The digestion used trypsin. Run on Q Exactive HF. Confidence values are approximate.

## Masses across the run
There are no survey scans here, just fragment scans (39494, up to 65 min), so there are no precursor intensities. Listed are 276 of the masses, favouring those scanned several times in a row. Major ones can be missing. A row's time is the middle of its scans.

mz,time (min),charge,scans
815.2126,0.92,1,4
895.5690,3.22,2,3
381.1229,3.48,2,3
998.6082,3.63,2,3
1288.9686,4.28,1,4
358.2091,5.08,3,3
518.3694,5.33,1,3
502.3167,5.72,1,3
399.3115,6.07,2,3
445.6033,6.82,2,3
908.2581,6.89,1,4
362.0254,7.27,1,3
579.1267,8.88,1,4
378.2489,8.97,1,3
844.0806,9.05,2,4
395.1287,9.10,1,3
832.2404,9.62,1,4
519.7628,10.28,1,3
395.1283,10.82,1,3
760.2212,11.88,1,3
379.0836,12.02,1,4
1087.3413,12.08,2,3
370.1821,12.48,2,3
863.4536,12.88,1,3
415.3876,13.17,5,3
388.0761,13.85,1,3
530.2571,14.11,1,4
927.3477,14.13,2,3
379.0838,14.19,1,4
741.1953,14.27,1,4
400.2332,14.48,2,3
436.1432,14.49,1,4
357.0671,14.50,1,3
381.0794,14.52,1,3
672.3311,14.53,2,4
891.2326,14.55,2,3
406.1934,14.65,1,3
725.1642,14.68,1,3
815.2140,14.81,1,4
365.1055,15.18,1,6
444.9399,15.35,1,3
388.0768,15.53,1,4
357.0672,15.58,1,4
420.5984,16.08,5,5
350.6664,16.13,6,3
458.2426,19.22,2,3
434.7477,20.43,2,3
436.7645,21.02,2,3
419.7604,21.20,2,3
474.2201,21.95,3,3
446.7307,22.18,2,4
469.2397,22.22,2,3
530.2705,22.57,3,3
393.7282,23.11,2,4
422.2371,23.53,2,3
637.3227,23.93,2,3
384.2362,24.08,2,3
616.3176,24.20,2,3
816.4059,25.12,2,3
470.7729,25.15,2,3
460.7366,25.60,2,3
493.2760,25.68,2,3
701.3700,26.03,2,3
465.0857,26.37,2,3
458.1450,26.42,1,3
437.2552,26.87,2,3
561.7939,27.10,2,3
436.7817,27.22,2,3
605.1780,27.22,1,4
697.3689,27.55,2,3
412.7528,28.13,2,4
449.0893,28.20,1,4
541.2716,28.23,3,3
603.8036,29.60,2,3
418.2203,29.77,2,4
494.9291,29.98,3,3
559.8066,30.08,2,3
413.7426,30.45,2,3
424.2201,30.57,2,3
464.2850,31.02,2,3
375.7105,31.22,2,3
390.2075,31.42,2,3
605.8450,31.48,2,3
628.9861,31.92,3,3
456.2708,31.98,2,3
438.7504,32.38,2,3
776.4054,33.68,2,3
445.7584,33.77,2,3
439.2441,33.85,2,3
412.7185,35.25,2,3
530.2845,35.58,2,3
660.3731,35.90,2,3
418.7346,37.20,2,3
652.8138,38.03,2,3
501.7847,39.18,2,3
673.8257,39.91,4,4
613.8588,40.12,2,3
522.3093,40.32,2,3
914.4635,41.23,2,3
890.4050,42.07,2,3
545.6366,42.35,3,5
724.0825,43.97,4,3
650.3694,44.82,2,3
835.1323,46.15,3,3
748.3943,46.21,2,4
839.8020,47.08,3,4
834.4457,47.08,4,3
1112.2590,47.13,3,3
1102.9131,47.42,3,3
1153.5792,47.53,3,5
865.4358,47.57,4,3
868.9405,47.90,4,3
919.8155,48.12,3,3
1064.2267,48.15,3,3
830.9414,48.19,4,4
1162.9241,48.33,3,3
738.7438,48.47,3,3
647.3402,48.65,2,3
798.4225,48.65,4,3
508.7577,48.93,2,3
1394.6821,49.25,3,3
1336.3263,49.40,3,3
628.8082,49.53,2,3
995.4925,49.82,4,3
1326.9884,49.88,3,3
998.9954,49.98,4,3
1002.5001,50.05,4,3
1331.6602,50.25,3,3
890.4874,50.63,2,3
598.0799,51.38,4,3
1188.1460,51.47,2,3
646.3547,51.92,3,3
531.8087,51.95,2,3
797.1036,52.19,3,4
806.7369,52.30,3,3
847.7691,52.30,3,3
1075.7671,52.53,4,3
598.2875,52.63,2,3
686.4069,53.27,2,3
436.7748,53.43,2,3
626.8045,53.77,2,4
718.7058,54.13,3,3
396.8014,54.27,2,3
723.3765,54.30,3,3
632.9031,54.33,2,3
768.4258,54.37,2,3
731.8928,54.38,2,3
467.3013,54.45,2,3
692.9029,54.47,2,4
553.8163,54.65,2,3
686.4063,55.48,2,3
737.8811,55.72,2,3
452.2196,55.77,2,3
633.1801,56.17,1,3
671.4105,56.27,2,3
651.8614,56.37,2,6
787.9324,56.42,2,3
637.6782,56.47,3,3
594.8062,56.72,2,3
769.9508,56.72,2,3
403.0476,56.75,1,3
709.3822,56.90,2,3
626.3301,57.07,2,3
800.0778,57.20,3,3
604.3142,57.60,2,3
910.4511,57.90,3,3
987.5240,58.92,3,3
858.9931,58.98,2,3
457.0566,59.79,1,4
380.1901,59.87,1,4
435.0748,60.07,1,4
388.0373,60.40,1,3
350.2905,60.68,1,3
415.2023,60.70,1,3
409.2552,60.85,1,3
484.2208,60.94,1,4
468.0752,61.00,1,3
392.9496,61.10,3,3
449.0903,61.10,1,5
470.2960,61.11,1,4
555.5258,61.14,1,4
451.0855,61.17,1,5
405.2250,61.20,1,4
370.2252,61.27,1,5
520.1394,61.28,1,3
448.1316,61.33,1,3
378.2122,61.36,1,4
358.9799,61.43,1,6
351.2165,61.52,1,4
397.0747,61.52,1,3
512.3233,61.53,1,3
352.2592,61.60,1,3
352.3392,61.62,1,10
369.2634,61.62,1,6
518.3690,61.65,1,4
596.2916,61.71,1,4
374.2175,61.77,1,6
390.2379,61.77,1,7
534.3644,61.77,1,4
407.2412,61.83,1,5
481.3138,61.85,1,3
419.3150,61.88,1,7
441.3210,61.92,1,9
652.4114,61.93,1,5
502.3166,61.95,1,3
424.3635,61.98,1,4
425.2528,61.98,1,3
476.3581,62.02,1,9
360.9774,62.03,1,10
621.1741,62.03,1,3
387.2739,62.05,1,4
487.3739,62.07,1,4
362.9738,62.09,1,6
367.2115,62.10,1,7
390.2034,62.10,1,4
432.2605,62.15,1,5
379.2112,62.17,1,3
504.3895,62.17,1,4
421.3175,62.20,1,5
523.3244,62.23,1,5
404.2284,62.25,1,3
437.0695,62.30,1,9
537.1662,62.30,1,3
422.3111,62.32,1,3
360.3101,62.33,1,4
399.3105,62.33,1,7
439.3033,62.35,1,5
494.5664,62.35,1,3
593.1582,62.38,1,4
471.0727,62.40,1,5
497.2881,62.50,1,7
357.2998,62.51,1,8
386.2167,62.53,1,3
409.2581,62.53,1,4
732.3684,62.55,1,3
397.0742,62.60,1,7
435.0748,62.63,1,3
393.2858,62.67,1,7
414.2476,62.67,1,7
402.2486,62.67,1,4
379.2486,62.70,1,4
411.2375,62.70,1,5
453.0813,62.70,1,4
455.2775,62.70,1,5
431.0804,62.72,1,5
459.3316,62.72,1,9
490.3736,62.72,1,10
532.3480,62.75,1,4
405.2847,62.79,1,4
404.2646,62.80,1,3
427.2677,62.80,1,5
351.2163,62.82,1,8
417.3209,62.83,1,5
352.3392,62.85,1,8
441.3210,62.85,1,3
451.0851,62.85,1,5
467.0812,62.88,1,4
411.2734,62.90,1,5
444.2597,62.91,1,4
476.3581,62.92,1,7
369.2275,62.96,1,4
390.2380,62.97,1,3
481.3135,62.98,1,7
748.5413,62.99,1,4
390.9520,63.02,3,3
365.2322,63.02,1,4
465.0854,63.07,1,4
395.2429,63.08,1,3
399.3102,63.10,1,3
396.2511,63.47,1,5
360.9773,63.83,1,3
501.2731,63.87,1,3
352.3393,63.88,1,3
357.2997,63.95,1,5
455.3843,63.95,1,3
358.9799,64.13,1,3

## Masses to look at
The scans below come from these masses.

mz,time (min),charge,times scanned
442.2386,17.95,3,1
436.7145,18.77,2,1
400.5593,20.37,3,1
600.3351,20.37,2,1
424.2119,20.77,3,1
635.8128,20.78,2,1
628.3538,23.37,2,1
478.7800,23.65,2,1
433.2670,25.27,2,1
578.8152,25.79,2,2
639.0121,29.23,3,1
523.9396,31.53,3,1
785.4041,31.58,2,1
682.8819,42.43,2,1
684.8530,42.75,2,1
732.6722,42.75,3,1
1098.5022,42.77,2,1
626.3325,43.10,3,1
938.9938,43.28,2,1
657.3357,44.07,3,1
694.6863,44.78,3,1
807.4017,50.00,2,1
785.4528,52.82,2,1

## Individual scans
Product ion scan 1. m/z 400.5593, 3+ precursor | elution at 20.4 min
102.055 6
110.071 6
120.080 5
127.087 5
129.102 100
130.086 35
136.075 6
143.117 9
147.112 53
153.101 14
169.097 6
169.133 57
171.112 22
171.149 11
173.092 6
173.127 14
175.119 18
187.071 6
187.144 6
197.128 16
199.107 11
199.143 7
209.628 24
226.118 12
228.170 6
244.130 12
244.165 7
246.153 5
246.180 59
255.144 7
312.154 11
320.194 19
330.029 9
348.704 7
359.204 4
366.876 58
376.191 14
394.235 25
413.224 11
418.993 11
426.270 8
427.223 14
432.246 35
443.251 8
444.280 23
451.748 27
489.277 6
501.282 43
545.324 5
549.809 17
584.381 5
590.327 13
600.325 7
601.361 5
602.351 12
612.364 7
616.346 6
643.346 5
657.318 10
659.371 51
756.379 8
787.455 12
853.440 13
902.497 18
Fragment assignments: 147.112 y1+ | 246.180 y2+ | 432.246 y4+ | 545.324 y5+ | 602.351 y6+ | 659.371 y7+ | 787.455 y8+ | 394.235 y8++ | 902.497 y9+ | 451.748 y9++ | 501.282 y10++ | 549.809 y11++ | 366.876 y11+++ | 199.107 b2+ | 413.224 b9++ | 129.102 y1-H2O+ | 130.086 y1-NH3+ | 228.170 y2-H2O+ | 171.112 a2+ | 169.133 int PV-CO | 187.071 int GE | 197.128 int PV | 244.130 int DK | 312.154 int PVD | 102.055 immonium E
Interpretation: TPVDKGGIGEVK, 99%

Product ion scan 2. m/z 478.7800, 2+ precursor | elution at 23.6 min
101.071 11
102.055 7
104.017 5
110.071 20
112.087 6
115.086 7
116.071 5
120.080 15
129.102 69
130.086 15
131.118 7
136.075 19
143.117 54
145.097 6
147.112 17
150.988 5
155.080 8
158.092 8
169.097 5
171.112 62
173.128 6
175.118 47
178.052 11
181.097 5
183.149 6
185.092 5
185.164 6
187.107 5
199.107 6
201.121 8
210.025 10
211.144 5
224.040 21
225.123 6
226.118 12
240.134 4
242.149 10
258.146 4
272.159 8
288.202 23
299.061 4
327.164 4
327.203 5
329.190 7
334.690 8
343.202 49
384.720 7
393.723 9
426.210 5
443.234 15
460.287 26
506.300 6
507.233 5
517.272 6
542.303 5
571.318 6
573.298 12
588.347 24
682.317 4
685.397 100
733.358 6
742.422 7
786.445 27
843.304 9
Fragment assignments: 175.118 y1+ | 460.287 y4+ | 588.347 y5+ | 685.397 y6+ | 343.202 y6++ | 786.445 y7+ | 393.723 y7++ | 171.112 b2+ | 272.159 b3+ | 158.092 y1-NH3+ | 571.318 y5-NH3+ | 334.690 y6-NH3++ | 384.720 y7-H2O++ | 143.117 a2+ | 173.128 int VT-CO | 181.097 int TP-H2O | 199.107 int TP | 201.121 int VT | 226.118 int PQ | 327.164 int TPQ | 101.071 immonium Q | 112.087 immonium R-NH3
Interpretation: AVTPQTLAR, 99%

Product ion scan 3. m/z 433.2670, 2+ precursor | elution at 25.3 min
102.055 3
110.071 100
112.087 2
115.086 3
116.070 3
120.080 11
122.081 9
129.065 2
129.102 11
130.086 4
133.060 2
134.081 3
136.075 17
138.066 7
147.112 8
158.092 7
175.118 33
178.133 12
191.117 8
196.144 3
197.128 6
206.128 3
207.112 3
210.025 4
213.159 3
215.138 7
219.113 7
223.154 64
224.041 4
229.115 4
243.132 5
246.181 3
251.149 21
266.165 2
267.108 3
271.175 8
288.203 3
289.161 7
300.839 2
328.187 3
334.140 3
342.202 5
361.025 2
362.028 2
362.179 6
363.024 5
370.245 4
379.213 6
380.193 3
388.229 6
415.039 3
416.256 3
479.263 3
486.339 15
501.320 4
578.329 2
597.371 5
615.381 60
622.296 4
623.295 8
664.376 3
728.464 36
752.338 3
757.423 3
Fragment assignments: 175.118 y1+ | 288.203 y2+ | 486.339 y4+ | 615.381 y5+ | 728.464 y6+ | 251.149 b2+ | 380.193 b3+ | 479.263 b4+ | 578.329 b5+ | 158.092 y1-NH3+ | 271.175 y2-NH3+ | 370.245 y3-NH3+ | 597.371 y5-H2O+ | 362.179 b3-H2O+ | 223.154 a2+ | 213.159 int VL | 215.138 int IE-CO | 243.132 int IE | 328.187 int EVV | 342.202 int IEV | 102.055 immonium E | 110.071 immonium H | 112.087 immonium R-NH3
Interpretation: HIEVVLR, 99%

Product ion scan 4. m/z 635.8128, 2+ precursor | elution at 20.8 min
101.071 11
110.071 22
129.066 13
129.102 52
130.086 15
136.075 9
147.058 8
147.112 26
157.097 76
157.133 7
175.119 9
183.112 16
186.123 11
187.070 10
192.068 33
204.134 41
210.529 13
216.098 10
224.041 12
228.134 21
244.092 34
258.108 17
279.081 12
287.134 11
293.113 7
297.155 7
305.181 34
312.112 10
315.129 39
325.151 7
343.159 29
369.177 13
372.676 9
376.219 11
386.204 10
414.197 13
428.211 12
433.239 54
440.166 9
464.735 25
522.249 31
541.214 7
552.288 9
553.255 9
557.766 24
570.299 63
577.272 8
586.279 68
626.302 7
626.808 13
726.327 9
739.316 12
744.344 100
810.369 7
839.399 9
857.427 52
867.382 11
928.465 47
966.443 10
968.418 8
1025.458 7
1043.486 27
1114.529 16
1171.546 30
Fragment assignments: 147.112 y1+ | 204.134 y2+ | 305.181 y3+ | 376.219 y4+ | 433.239 y5+ | 570.299 y6+ | 744.344 y7+ | 372.676 y7++ | 857.427 y8+ | 928.465 y9+ | 464.735 y9++ | 1043.486 y10+ | 522.249 y10++ | 1114.529 y11+ | 557.766 y11++ | 1171.546 y12+ | 586.279 y12++ | 157.097 b2+ | 228.134 b3+ | 343.159 b4+ | 414.197 b5+ | 966.443 b10+ | 130.086 y1-NH3+ | 186.123 y2-H2O+ | 552.288 y6-H2O+ | 726.327 y7-H2O+ | 577.272 y12-H2O++ | 325.151 b4-H2O+ | 129.102 a2+ | 386.204 a5+ | 626.808 p-H2O++ | 101.071 int GA-CO | 129.066 int GA | 187.070 int AD | 244.092 int GAD | 258.108 int ADA | 287.134 int GATG | 312.112 int C[+71.0371]H | 315.129 int GADA | 440.166 int C[+71.0371]HGA | 110.071 immonium H
Interpretation: VGADALC[+71.0371]HGATGK, 90%

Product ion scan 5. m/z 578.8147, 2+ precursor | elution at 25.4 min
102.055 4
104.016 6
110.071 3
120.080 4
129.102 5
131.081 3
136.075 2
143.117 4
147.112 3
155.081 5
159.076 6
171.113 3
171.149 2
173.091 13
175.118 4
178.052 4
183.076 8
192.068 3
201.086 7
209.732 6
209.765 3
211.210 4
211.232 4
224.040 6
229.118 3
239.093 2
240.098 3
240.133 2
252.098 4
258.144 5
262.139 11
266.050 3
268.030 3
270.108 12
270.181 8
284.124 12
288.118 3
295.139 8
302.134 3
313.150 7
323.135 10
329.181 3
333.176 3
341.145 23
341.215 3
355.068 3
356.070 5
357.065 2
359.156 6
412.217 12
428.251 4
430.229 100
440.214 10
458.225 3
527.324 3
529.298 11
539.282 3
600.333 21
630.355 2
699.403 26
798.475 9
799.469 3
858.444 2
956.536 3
Fragment assignments: 147.112 y1+ | 262.139 y2+ | 333.176 y3+ | 430.229 y4+ | 529.298 y5+ | 600.333 y6+ | 699.403 y7+ | 798.475 y8+ | 956.536 y10+ | 201.086 b2+ | 288.118 b3+ | 359.156 b4+ | 458.225 b5+ | 129.102 y1-H2O+ | 412.217 y4-H2O+ | 183.076 b2-H2O+ | 270.108 b3-H2O+ | 341.145 b4-H2O+ | 440.214 b5-H2O+ | 539.282 b6-H2O+ | 102.055 a1+ | 173.091 a2+ | 131.081 int AS-CO | 143.117 int AV-CO | 159.076 int AS | 171.113 int AV | 240.133 int SAV-H2O | 258.144 int SAV | 270.181 int AVV | 284.124 int PAD | 329.181 int ASAV | 341.215 int AVVA
Interpretation: EASAVVAVPADK, 99%

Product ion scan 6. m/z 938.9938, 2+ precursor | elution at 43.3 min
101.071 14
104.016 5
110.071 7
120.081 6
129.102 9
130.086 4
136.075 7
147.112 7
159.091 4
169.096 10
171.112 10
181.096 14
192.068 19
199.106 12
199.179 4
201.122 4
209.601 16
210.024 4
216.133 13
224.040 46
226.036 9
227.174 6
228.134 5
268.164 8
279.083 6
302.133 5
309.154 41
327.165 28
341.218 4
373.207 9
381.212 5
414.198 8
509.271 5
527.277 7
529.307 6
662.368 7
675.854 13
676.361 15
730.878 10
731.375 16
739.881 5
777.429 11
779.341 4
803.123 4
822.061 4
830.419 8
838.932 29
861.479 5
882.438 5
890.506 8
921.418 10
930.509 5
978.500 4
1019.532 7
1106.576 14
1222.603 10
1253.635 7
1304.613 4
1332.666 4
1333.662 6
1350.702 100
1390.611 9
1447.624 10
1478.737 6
Fragment assignments: 147.112 y1+ | 373.207 y3+ | 529.307 y4+ | 777.429 y6+ | 890.506 y7+ | 1106.576 y9+ | 1253.635 y10+ | 1350.702 y11+ | 675.854 y11++ | 1478.737 y12+ | 739.881 y12++ | 838.932 y14++ | 882.438 y15++ | 201.122 b2+ | 527.277 b5+ | 129.102 y1-H2O+ | 130.086 y1-NH3+ | 1333.662 y11-NH3+ | 730.878 y12-H2O++ | 731.375 y12-NH3++ | 830.419 y14-NH3++ | 381.212 b4-H2O+ | 509.271 b5-H2O+ | 171.112 int PT-CO | 181.096 int PT-H2O | 199.106 int PT | 309.154 int PTQ-H2O | 327.165 int PTQ | 414.198 int SPTQ | 101.071 immonium Q | 120.081 immonium F | 676.361 y11++ 13C
Interpretation: LSPTQPFSELTFRPEK, 99%

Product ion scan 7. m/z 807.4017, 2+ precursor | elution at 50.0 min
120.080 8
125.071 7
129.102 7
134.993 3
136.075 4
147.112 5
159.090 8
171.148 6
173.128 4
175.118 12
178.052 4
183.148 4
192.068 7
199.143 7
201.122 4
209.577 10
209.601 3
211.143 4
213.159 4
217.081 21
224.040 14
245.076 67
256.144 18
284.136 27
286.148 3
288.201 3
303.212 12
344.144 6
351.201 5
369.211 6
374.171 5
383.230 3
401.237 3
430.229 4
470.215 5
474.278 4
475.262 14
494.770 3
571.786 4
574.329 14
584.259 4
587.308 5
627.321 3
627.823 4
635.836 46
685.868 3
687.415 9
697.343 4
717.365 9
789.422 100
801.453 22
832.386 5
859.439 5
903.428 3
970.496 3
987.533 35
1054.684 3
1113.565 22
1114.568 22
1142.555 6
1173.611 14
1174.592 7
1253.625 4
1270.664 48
Fragment assignments: 147.112 y1+ | 303.212 y2+ | 475.262 y4+ | 574.329 y5+ | 687.415 y6+ | 801.453 y7+ | 987.533 y8+ | 1173.611 y9+ | 587.308 y9++ | 1270.664 y10+ | 635.836 y10++ | 245.076 b2+ | 344.144 b3+ | 129.102 y1-H2O+ | 627.321 y10-NH3++ | 217.081 a2+ | 213.159 int LV | 256.144 int PW-CO | 284.136 int PW | 470.215 int PWW | 584.259 int PWWN | 697.343 int PWWNL | 159.090 immonium W | 627.823 y10-NH3++ 13C
Interpretation: DEVPWWNLVGDRK, 90%

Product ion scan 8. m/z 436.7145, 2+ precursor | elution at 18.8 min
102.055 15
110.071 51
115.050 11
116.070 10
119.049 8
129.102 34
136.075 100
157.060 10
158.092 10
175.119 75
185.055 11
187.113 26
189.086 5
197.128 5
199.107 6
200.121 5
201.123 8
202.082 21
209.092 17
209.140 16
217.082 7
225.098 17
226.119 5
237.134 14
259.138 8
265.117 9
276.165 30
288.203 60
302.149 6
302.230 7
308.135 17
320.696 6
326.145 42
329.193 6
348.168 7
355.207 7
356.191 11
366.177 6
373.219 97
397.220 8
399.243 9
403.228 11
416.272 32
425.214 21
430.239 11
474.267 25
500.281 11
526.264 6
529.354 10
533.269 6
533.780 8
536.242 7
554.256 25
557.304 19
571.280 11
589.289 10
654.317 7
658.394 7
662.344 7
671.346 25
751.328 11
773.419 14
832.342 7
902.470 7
Fragment assignments: 175.119 y1+ | 288.203 y2+ | 403.228 y3+ | 500.281 y4+ | 557.304 y5+ | 671.346 y6+ | 202.082 b2+ | 158.092 y1-NH3+ | 654.317 y6-NH3+ | 185.055 b2-NH3+
Interpretation: SNNGPDLR, 99%

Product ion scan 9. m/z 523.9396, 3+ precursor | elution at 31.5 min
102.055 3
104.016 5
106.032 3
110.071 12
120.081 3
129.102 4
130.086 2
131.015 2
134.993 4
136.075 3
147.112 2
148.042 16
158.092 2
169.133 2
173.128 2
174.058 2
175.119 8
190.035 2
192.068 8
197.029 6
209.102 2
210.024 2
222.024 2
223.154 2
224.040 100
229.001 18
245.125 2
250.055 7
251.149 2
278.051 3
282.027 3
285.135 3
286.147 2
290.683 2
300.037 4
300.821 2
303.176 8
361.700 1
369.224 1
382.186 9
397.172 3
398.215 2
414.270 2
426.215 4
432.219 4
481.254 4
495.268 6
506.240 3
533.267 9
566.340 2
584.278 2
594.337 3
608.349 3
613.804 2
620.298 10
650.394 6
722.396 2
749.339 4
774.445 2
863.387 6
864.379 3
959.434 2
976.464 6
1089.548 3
Fragment assignments: 175.119 y1+ | 303.176 y2+ | 432.219 y3+ | 533.267 y4+ | 620.298 y5+ | 749.339 y6+ | 863.387 y7+ | 976.464 y8+ | 1089.548 y9+ | 613.804 y10++ | 481.254 b4+ | 594.337 b5+ | 158.092 y1-NH3+ | 286.147 y2-NH3+ | 959.434 y8-NH3+ | 169.133 a2+ | 566.340 a5+ | 382.186 int PFH | 398.215 int FHI | 495.268 int PFHI | 722.396 int PFHIIN | 102.055 immonium E | 110.071 immonium H | 120.081 immonium F
Interpretation: VPFHIINESTEQR, 99%

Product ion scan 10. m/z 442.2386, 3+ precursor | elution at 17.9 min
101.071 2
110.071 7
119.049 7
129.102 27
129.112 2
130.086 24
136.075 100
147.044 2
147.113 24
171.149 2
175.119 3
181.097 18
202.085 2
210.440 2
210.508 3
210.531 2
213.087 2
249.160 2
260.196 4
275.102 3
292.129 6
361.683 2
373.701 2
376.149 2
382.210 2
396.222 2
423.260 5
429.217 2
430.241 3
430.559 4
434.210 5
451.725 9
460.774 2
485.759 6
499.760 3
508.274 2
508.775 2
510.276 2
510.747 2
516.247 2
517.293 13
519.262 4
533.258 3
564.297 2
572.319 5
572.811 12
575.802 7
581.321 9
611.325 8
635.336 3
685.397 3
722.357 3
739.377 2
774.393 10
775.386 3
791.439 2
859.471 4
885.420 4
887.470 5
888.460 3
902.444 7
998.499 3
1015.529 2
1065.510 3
Fragment assignments: 147.113 y1+ | 260.196 y2+ | 423.260 y3+ | 635.336 y5+ | 791.439 y6+ | 396.222 y6++ | 517.293 y8++ | 581.321 y9++ | 292.129 b2+ | 902.444 b7+ | 451.725 b7++ | 1065.510 b8+ | 533.258 b8++ | 129.102 y1-H2O+ | 130.086 y1-NH3+ | 508.775 y8-NH3++ | 572.319 y9-H2O++ | 572.811 y9-NH3++ | 275.102 b2-NH3+ | 885.420 b7-NH3+ | 213.087 int PD | 376.149 int PDY | 101.071 immonium Q | 129.112 immonium R | 136.075 immonium Y
Interpretation: YQNKRPDYIK, 99%

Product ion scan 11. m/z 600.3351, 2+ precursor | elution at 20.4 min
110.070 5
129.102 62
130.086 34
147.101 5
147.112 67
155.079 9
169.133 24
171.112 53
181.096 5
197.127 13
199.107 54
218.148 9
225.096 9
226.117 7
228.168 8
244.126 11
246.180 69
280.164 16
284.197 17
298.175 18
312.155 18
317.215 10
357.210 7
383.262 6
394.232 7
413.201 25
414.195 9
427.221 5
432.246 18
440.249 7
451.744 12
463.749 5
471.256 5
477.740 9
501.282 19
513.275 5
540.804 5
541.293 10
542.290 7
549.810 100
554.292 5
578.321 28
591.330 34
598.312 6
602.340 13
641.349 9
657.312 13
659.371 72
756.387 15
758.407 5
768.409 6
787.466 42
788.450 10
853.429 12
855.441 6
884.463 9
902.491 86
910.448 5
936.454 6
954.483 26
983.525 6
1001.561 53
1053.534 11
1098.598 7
The same neutral mass as scan 1, in a different charge state and at about the same time. The peaks in common include that scan's y6+, y7+, y8+, y8++, y9+, y9++, y10++ and y11++.
Fragment assignments: 147.112 y1+ | 246.180 y2+ | 432.246 y4+ | 602.340 y6+ | 659.371 y7+ | 787.466 y8+ | 394.232 y8++ | 902.491 y9+ | 451.744 y9++ | 1001.561 y10+ | 501.282 y10++ | 1098.598 y11+ | 549.810 y11++ | 199.107 b2+ | 298.175 b3+ | 413.201 b4+ | 541.293 b5+ | 598.312 b6+ | 954.483 b10+ | 477.740 b10++ | 129.102 y1-H2O+ | 130.086 y1-NH3+ | 228.168 y2-H2O+ | 357.210 y3-H2O+ | 540.804 y11-H2O++ | 181.096 b2-H2O+ | 280.164 b3-H2O+ | 171.112 a2+ | 591.330 p-H2O++ | 169.133 int PV-CO | 197.127 int PV | 244.126 int DK | 312.155 int PVD | 440.249 int PVDK | 554.292 int PVDKGG
Interpretation: TPVDKGGIGEVK, 99%

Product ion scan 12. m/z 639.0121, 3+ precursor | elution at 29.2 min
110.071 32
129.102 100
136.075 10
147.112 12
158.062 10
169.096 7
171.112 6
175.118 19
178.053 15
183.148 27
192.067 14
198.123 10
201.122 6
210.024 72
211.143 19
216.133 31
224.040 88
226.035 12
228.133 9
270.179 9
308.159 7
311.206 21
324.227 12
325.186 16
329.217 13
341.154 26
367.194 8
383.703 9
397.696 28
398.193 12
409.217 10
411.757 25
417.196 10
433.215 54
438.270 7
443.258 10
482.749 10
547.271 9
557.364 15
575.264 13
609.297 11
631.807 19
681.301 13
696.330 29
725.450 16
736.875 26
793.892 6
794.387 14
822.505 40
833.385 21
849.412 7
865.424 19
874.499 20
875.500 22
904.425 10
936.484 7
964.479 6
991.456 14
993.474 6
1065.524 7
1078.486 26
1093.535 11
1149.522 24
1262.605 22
Fragment assignments: 175.118 y1+ | 409.217 y3+ | 609.297 y5+ | 696.330 y6+ | 833.385 y7+ | 417.196 y7++ | 904.425 y8+ | 991.456 y9+ | 1078.486 y10+ | 1149.522 y11+ | 575.264 y11++ | 1262.605 y12+ | 631.807 y12++ | 736.875 y14++ | 793.892 y15++ | 216.133 b2+ | 329.217 b3+ | 443.258 b4+ | 198.123 b2-H2O+ | 311.206 b3-H2O+ | 324.227 int PIL | 325.186 int LNP | 438.270 int LNPI | 110.071 immonium H | 136.075 immonium Y
Interpretation: SKLNPILASSAHSAEAYR, 90%

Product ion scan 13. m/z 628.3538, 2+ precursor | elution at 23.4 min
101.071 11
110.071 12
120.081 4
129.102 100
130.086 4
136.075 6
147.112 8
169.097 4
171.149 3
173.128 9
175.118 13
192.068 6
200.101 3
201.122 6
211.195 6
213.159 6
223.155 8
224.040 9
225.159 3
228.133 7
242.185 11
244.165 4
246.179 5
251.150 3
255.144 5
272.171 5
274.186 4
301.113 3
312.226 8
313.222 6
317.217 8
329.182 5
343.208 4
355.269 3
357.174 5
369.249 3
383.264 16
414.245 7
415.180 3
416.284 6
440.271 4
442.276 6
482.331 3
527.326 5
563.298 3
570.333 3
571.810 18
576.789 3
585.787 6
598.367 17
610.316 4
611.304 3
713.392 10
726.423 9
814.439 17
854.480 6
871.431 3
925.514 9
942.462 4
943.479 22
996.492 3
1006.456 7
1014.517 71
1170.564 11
Fragment assignments: 175.118 y1+ | 272.171 y2+ | 343.208 y3+ | 414.245 y4+ | 527.326 y5+ | 598.367 y6+ | 713.392 y7+ | 814.439 y8+ | 943.479 y9+ | 1014.517 y10+ | 571.810 y11++ | 242.185 b2+ | 313.222 b3+ | 255.144 y2-NH3+ | 563.298 y11-NH3++ | 225.159 b2-NH3+
Interpretation: LKAETDALAAPR, 99%
Likely co-fragmented peptide: SLQAQGVQPVAR [z=2] - 201.122 b2+ | 329.182 b3+ | 442.276 y4+ | 570.333 y5+ | 726.423 y7+ | 854.480 y8+ | 925.514 y9+

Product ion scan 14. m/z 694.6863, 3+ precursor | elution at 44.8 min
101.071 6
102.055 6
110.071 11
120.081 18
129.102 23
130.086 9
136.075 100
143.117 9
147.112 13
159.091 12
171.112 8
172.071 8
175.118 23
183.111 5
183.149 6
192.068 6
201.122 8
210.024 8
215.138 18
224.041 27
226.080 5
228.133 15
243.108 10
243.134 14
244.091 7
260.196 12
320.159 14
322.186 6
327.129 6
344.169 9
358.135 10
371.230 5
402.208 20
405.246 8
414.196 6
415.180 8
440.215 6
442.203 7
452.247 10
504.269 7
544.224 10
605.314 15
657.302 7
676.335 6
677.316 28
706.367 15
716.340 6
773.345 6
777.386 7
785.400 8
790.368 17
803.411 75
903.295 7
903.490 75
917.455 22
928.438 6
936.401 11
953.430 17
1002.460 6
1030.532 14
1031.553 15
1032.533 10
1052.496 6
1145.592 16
Fragment assignments: 147.112 y1+ | 260.196 y2+ | 504.269 y4+ | 605.314 y5+ | 706.367 y6+ | 803.411 y7+ | 402.208 y7++ | 917.455 y8+ | 1030.532 y9+ | 320.159 b3+ | 790.368 b7+ | 953.430 b8+ | 1052.496 b9+ | 130.086 y1-NH3+ | 371.230 y3-H2O+ | 785.400 y7-H2O+ | 773.345 b7-NH3+ | 936.401 b8-NH3+ | 129.102 a2+ | 228.133 int IN | 244.091 int DQ | 358.135 int NDQ | 415.180 int PTTD | 544.224 int PTTDE | 657.302 int PTTDEL | 101.071 immonium Q | 102.055 immonium E | 136.075 immonium Y
Interpretation: VGYINDQYVLNPTTDELK, 99%
Likely co-fragmented peptide: LENGAPLELEFR [z=2] - 175.118 y1+ | 243.134 b2+ | 322.186 y2+ | 414.196 b4+ | 903.490 y7+ | 1031.553 y9+ | 1145.592 y10+

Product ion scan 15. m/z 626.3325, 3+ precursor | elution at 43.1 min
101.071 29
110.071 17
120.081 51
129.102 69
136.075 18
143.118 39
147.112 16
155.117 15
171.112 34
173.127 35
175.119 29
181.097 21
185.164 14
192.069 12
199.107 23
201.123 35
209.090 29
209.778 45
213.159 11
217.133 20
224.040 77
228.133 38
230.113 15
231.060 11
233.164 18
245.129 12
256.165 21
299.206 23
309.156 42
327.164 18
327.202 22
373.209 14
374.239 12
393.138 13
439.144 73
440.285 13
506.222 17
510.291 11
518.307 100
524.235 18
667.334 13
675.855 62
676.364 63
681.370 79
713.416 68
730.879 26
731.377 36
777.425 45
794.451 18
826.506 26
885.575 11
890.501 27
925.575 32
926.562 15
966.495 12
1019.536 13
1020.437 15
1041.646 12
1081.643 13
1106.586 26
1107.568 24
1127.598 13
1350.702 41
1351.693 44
Same neutral mass as scan 6, at another charge and at about the same time. Recurring here: scan 6's b2+, y1+, y3+, y6+, y7+, y9+, y11+ and y11++.
Fragment assignments: 147.112 y1+ | 373.209 y3+ | 777.425 y6+ | 890.501 y7+ | 1019.536 y8+ | 1106.586 y9+ | 1350.702 y11+ | 675.855 y11++ | 201.123 b2+ | 129.102 y1-H2O+ | 667.334 y11-NH3++ | 730.879 y12-H2O++ | 731.377 y12-NH3++ | 173.127 a2+ | 309.156 int PTQ-H2O | 327.164 int PTQ | 518.307 int LTFR | 101.071 immonium Q | 120.081 immonium F
Interpretation: LSPTQPFSELTFRPEK, 99%

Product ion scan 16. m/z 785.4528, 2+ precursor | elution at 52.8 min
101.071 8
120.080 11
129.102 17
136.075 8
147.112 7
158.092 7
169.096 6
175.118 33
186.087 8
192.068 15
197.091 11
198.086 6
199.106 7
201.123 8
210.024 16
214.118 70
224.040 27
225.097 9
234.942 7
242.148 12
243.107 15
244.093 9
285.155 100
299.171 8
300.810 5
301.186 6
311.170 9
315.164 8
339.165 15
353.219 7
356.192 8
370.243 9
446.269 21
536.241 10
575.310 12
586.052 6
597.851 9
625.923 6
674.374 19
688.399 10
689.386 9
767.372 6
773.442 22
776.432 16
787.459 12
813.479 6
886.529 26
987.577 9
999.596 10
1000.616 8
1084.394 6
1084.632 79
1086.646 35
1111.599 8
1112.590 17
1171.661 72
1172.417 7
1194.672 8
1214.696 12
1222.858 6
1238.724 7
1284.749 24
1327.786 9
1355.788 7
Fragment assignments: 175.118 y1+ | 446.269 y4+ | 674.374 y6+ | 773.442 y7+ | 886.529 y8+ | 1086.646 y10+ | 1214.696 y11+ | 1327.786 y12+ | 243.107 b2+ | 356.192 b3+ | 158.092 y1-NH3+ | 225.097 b2-H2O+ | 339.165 b3-NH3+ | 101.071 a1+ | 776.432 p-H2O++
Interpretation: QNLQSLLVIDSALR, 98%

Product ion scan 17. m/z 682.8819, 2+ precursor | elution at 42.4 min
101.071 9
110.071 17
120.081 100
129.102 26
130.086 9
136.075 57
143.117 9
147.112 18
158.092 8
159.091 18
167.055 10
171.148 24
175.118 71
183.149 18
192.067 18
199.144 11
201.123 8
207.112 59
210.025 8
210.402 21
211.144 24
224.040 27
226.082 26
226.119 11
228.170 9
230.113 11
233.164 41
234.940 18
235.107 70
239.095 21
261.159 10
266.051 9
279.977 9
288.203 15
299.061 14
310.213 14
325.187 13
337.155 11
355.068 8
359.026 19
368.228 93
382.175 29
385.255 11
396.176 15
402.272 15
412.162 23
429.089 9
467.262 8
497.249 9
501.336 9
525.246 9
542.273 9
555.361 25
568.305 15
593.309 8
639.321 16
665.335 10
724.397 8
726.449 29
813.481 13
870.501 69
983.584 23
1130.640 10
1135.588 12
Fragment assignments: 147.112 y1+ | 402.272 y4+ | 501.336 y5+ | 726.449 y7+ | 813.481 y8+ | 870.501 y9+ | 983.584 y10+ | 235.107 b2+ | 382.175 b3+ | 129.102 y1-H2O+ | 130.086 y1-NH3+ | 207.112 a2+ | 325.187 int PQV | 467.262 int PQVAA | 101.071 immonium Q | 120.081 immonium F | 136.075 immonium Y
Interpretation: AYFIGSPQVAALK, 99%

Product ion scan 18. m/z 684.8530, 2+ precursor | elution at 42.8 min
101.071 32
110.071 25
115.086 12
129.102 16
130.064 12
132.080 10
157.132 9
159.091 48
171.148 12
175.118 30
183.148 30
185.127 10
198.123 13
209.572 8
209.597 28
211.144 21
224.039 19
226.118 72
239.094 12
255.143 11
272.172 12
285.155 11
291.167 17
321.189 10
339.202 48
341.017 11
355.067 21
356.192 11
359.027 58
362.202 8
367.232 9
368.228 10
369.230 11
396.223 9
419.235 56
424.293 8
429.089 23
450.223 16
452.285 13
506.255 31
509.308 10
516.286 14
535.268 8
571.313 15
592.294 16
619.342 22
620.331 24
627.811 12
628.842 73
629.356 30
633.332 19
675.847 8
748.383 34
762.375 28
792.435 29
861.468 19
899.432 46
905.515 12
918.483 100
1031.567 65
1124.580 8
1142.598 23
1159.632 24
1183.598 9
Fragment assignments: 175.118 y1+ | 516.286 y5+ | 792.435 y7+ | 905.515 y8+ | 675.847 p-H2O++
Interpretation: SSASMIYIGNLGR, 35%; other, 65%
Likely co-fragmented peptide: LPQLGIELSGAGSK [z=2] - 211.144 b2+ | 291.167 y3+ | 339.202 b3+ | 362.202 y4+ | 452.285 b4+ | 506.255 y6+ | 509.308 b5+ | 619.342 y7+ | 748.383 y8+ | 861.468 y9+ | 918.483 y10+ | 1031.567 y11+ | 1159.632 y12+

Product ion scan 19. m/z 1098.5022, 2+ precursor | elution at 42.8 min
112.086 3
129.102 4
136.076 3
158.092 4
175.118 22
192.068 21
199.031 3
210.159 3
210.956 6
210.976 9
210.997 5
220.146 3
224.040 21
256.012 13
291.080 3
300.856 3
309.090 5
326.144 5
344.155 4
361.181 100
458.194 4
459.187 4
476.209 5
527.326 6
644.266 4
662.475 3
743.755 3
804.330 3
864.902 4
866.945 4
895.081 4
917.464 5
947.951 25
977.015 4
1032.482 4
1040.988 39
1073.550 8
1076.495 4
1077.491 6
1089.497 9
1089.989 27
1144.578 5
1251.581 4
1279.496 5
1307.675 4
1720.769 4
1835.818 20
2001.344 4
Fragment assignments: 175.118 y1+ | 361.181 y3+ | 476.209 y4+ | 917.464 y8+ | 1073.550 y10+ | 1144.578 y11+ | 1307.675 y12+ | 947.951 y17++ | 1040.988 y19++ | 458.194 b4+ | 644.266 b6+ | 1720.769 b16+ | 1835.818 b17+ | 158.092 y1-NH3+ | 344.155 y3-NH3+ | 459.187 y4-NH3+ | 1032.482 y19-NH3++ | 1089.497 p-H2O++ | 1089.989 p-NH3++ | 112.086 immonium R-NH3 | 136.076 immonium Y
Interpretation: DADRGEMNYAGVTQVLDGER, 99%

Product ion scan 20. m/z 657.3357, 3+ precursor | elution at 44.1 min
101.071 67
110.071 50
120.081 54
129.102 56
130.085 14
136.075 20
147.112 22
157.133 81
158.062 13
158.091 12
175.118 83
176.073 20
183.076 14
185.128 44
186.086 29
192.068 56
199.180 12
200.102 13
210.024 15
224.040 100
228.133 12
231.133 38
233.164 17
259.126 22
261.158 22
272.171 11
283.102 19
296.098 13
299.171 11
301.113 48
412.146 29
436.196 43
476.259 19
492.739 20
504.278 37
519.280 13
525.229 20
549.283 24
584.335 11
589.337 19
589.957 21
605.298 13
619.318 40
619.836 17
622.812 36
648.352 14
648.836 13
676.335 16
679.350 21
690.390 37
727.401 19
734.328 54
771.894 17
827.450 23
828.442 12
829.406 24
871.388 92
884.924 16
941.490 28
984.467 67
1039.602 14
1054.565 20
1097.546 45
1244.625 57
Fragment assignments: 175.118 y1+ | 504.278 y4+ | 734.328 y6+ | 871.388 y7+ | 436.196 y7++ | 984.467 y8+ | 492.739 y8++ | 1097.546 y9+ | 549.283 y9++ | 1244.625 y10+ | 622.812 y10++ | 679.350 y11++ | 771.894 y13++ | 829.406 y14++ | 185.128 b2+ | 158.091 y1-NH3+ | 884.924 y15-NH3++ | 157.133 a2+ | 186.086 int GQ | 200.102 int AQ | 233.164 int IF-CO | 261.158 int IF | 299.171 int GQI | 301.113 int QDG | 101.071 immonium Q | 110.071 immonium H | 120.081 immonium F
Interpretation: LAQDGQIFLLHDDTLDR, 99%

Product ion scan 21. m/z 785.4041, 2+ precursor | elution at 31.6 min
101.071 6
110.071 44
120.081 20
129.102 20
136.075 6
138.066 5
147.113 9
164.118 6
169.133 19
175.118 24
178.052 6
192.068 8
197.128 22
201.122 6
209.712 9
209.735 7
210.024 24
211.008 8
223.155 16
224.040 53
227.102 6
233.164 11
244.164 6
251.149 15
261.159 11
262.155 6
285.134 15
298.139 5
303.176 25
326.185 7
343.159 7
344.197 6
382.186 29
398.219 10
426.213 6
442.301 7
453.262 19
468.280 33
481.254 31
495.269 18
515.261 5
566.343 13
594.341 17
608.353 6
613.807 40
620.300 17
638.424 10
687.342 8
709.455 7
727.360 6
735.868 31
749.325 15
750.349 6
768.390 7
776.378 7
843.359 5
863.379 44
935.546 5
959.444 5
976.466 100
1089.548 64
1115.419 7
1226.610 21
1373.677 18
The same neutral mass as scan 9, in a different charge state and at about the same time. Shared peaks include scan 9's b5+, y1+, y2+, y5+, y7+, y8+, y9+ and y10++.
Fragment assignments: 175.118 y1+ | 303.176 y2+ | 620.300 y5+ | 863.379 y7+ | 976.466 y8+ | 1089.548 y9+ | 1226.610 y10+ | 613.807 y10++ | 1373.677 y11+ | 687.342 y11++ | 735.868 y12++ | 197.128 b2+ | 344.197 b3+ | 481.254 b4+ | 594.341 b5+ | 515.261 y4-H2O+ | 959.444 y8-NH3+ | 727.360 y12-NH3++ | 326.185 b3-H2O+ | 169.133 a2+ | 453.262 a4+ | 566.343 a5+ | 223.155 int HI-CO | 251.149 int HI | 285.134 int FH | 382.186 int PFH | 398.219 int FHI | 495.269 int PFHI | 608.353 int PFHII | 101.071 immonium Q | 110.071 immonium H | 120.081 immonium F
Interpretation: VPFHIINESTEQR, 99%

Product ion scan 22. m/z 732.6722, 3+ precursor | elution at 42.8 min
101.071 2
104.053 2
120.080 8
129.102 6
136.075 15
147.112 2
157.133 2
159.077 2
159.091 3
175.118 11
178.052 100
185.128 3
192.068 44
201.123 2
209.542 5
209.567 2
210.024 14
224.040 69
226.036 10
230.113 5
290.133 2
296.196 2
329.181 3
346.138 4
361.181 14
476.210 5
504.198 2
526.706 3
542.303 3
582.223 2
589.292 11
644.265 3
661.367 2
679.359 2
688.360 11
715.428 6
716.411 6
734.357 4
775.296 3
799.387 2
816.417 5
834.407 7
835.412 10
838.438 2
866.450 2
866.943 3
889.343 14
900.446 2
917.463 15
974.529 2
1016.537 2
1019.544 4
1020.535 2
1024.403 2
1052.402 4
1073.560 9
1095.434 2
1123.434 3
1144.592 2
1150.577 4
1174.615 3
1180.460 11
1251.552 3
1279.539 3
The same neutral mass as scan 19, in a different charge state and at about the same time. Shared peaks include scan 19's b6+, y1+, y3+, y4+, y8+, y10+ and y11+.
Fragment assignments: 175.118 y1+ | 361.181 y3+ | 476.210 y4+ | 589.292 y5+ | 688.360 y6+ | 816.417 y7+ | 917.463 y8+ | 1016.537 y9+ | 1073.560 y10+ | 1144.592 y11+ | 644.265 b6+ | 775.296 b7+ | 889.343 b8+ | 1052.402 b9+ | 526.706 b9++ | 1123.434 b10+ | 1180.460 b11+ | 1279.539 b12+ | 799.387 y7-NH3+ | 900.446 y8-NH3+ | 582.223 b11-NH3++ | 159.077 a2+ | 329.181 int VTQ | 101.071 immonium Q | 104.053 immonium M | 136.075 immonium Y
Interpretation: DADRGEMNYAGVTQVLDGER, 99%

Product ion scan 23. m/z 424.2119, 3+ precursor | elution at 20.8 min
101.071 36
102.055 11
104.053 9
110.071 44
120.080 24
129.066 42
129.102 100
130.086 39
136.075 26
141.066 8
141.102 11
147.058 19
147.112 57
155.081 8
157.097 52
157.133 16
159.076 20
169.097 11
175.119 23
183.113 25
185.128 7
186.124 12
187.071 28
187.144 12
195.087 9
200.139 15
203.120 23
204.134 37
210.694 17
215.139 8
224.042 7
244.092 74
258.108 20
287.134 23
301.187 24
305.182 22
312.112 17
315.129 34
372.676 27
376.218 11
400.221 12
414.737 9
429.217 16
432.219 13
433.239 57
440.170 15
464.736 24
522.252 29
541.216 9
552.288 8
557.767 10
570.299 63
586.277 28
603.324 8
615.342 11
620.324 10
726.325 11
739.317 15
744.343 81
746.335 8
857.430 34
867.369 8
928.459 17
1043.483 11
Same neutral mass as scan 4, at another charge and at about the same time. Recurring here: scan 4's y7++, y8+, y9+, y9++, y10+, y10++, y11++ and y12++.
Fragment assignments: 147.112 y1+ | 204.134 y2+ | 305.182 y3+ | 376.218 y4+ | 433.239 y5+ | 570.299 y6+ | 744.343 y7+ | 372.676 y7++ | 857.430 y8+ | 429.217 y8++ | 928.459 y9+ | 464.736 y9++ | 1043.483 y10+ | 522.252 y10++ | 557.767 y11++ | 586.277 y12++ | 157.097 b2+ | 130.086 y1-NH3+ | 186.124 y2-H2O+ | 552.288 y6-H2O+ | 129.102 a2+ | 200.139 a3+ | 101.071 int GA-CO | 129.066 int GA | 141.066 int TG-H2O | 157.133 int AL-CO | 159.076 int TG | 185.128 int AL | 187.071 int AD | 195.087 int HG | 244.092 int GAD | 258.108 int ADA | 287.134 int GATG | 312.112 int C[+71.0371]H | 315.129 int GADA | 440.170 int C[+71.0371]HGA | 110.071 immonium H
Interpretation: VGADALC[+71.0371]HGATGK, 90%

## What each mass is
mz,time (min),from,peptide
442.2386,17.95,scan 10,YQNKRPDYIK
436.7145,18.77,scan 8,SNNGPDLR
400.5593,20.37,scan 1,TPVDKGGIGEVK
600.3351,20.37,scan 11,TPVDKGGIGEVK
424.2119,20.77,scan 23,VGADALC[+71.0371]HGATGK
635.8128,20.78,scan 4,VGADALC[+71.0371]HGATGK
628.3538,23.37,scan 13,LKAETDALAAPR
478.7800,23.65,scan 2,AVTPQTLAR
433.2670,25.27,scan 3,HIEVVLR
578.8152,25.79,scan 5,EASAVVAVPADK
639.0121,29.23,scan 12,SKLNPILASSAHSAEAYR
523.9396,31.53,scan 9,VPFHIINESTEQR
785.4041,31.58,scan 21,VPFHIINESTEQR
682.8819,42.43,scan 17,AYFIGSPQVAALK
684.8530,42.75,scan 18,SSASMIYIGNLGR (only a guess)
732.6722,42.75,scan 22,DADRGEMNYAGVTQVLDGER
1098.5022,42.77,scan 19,DADRGEMNYAGVTQVLDGER
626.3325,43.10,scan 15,LSPTQPFSELTFRPEK
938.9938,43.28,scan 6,LSPTQPFSELTFRPEK
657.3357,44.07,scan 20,LAQDGQIFLLHDDTLDR
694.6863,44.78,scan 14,VGYINDQYVLNPTTDELK
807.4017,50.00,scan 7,DEVPWWNLVGDRK
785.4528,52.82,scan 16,QNLQSLLVIDSALR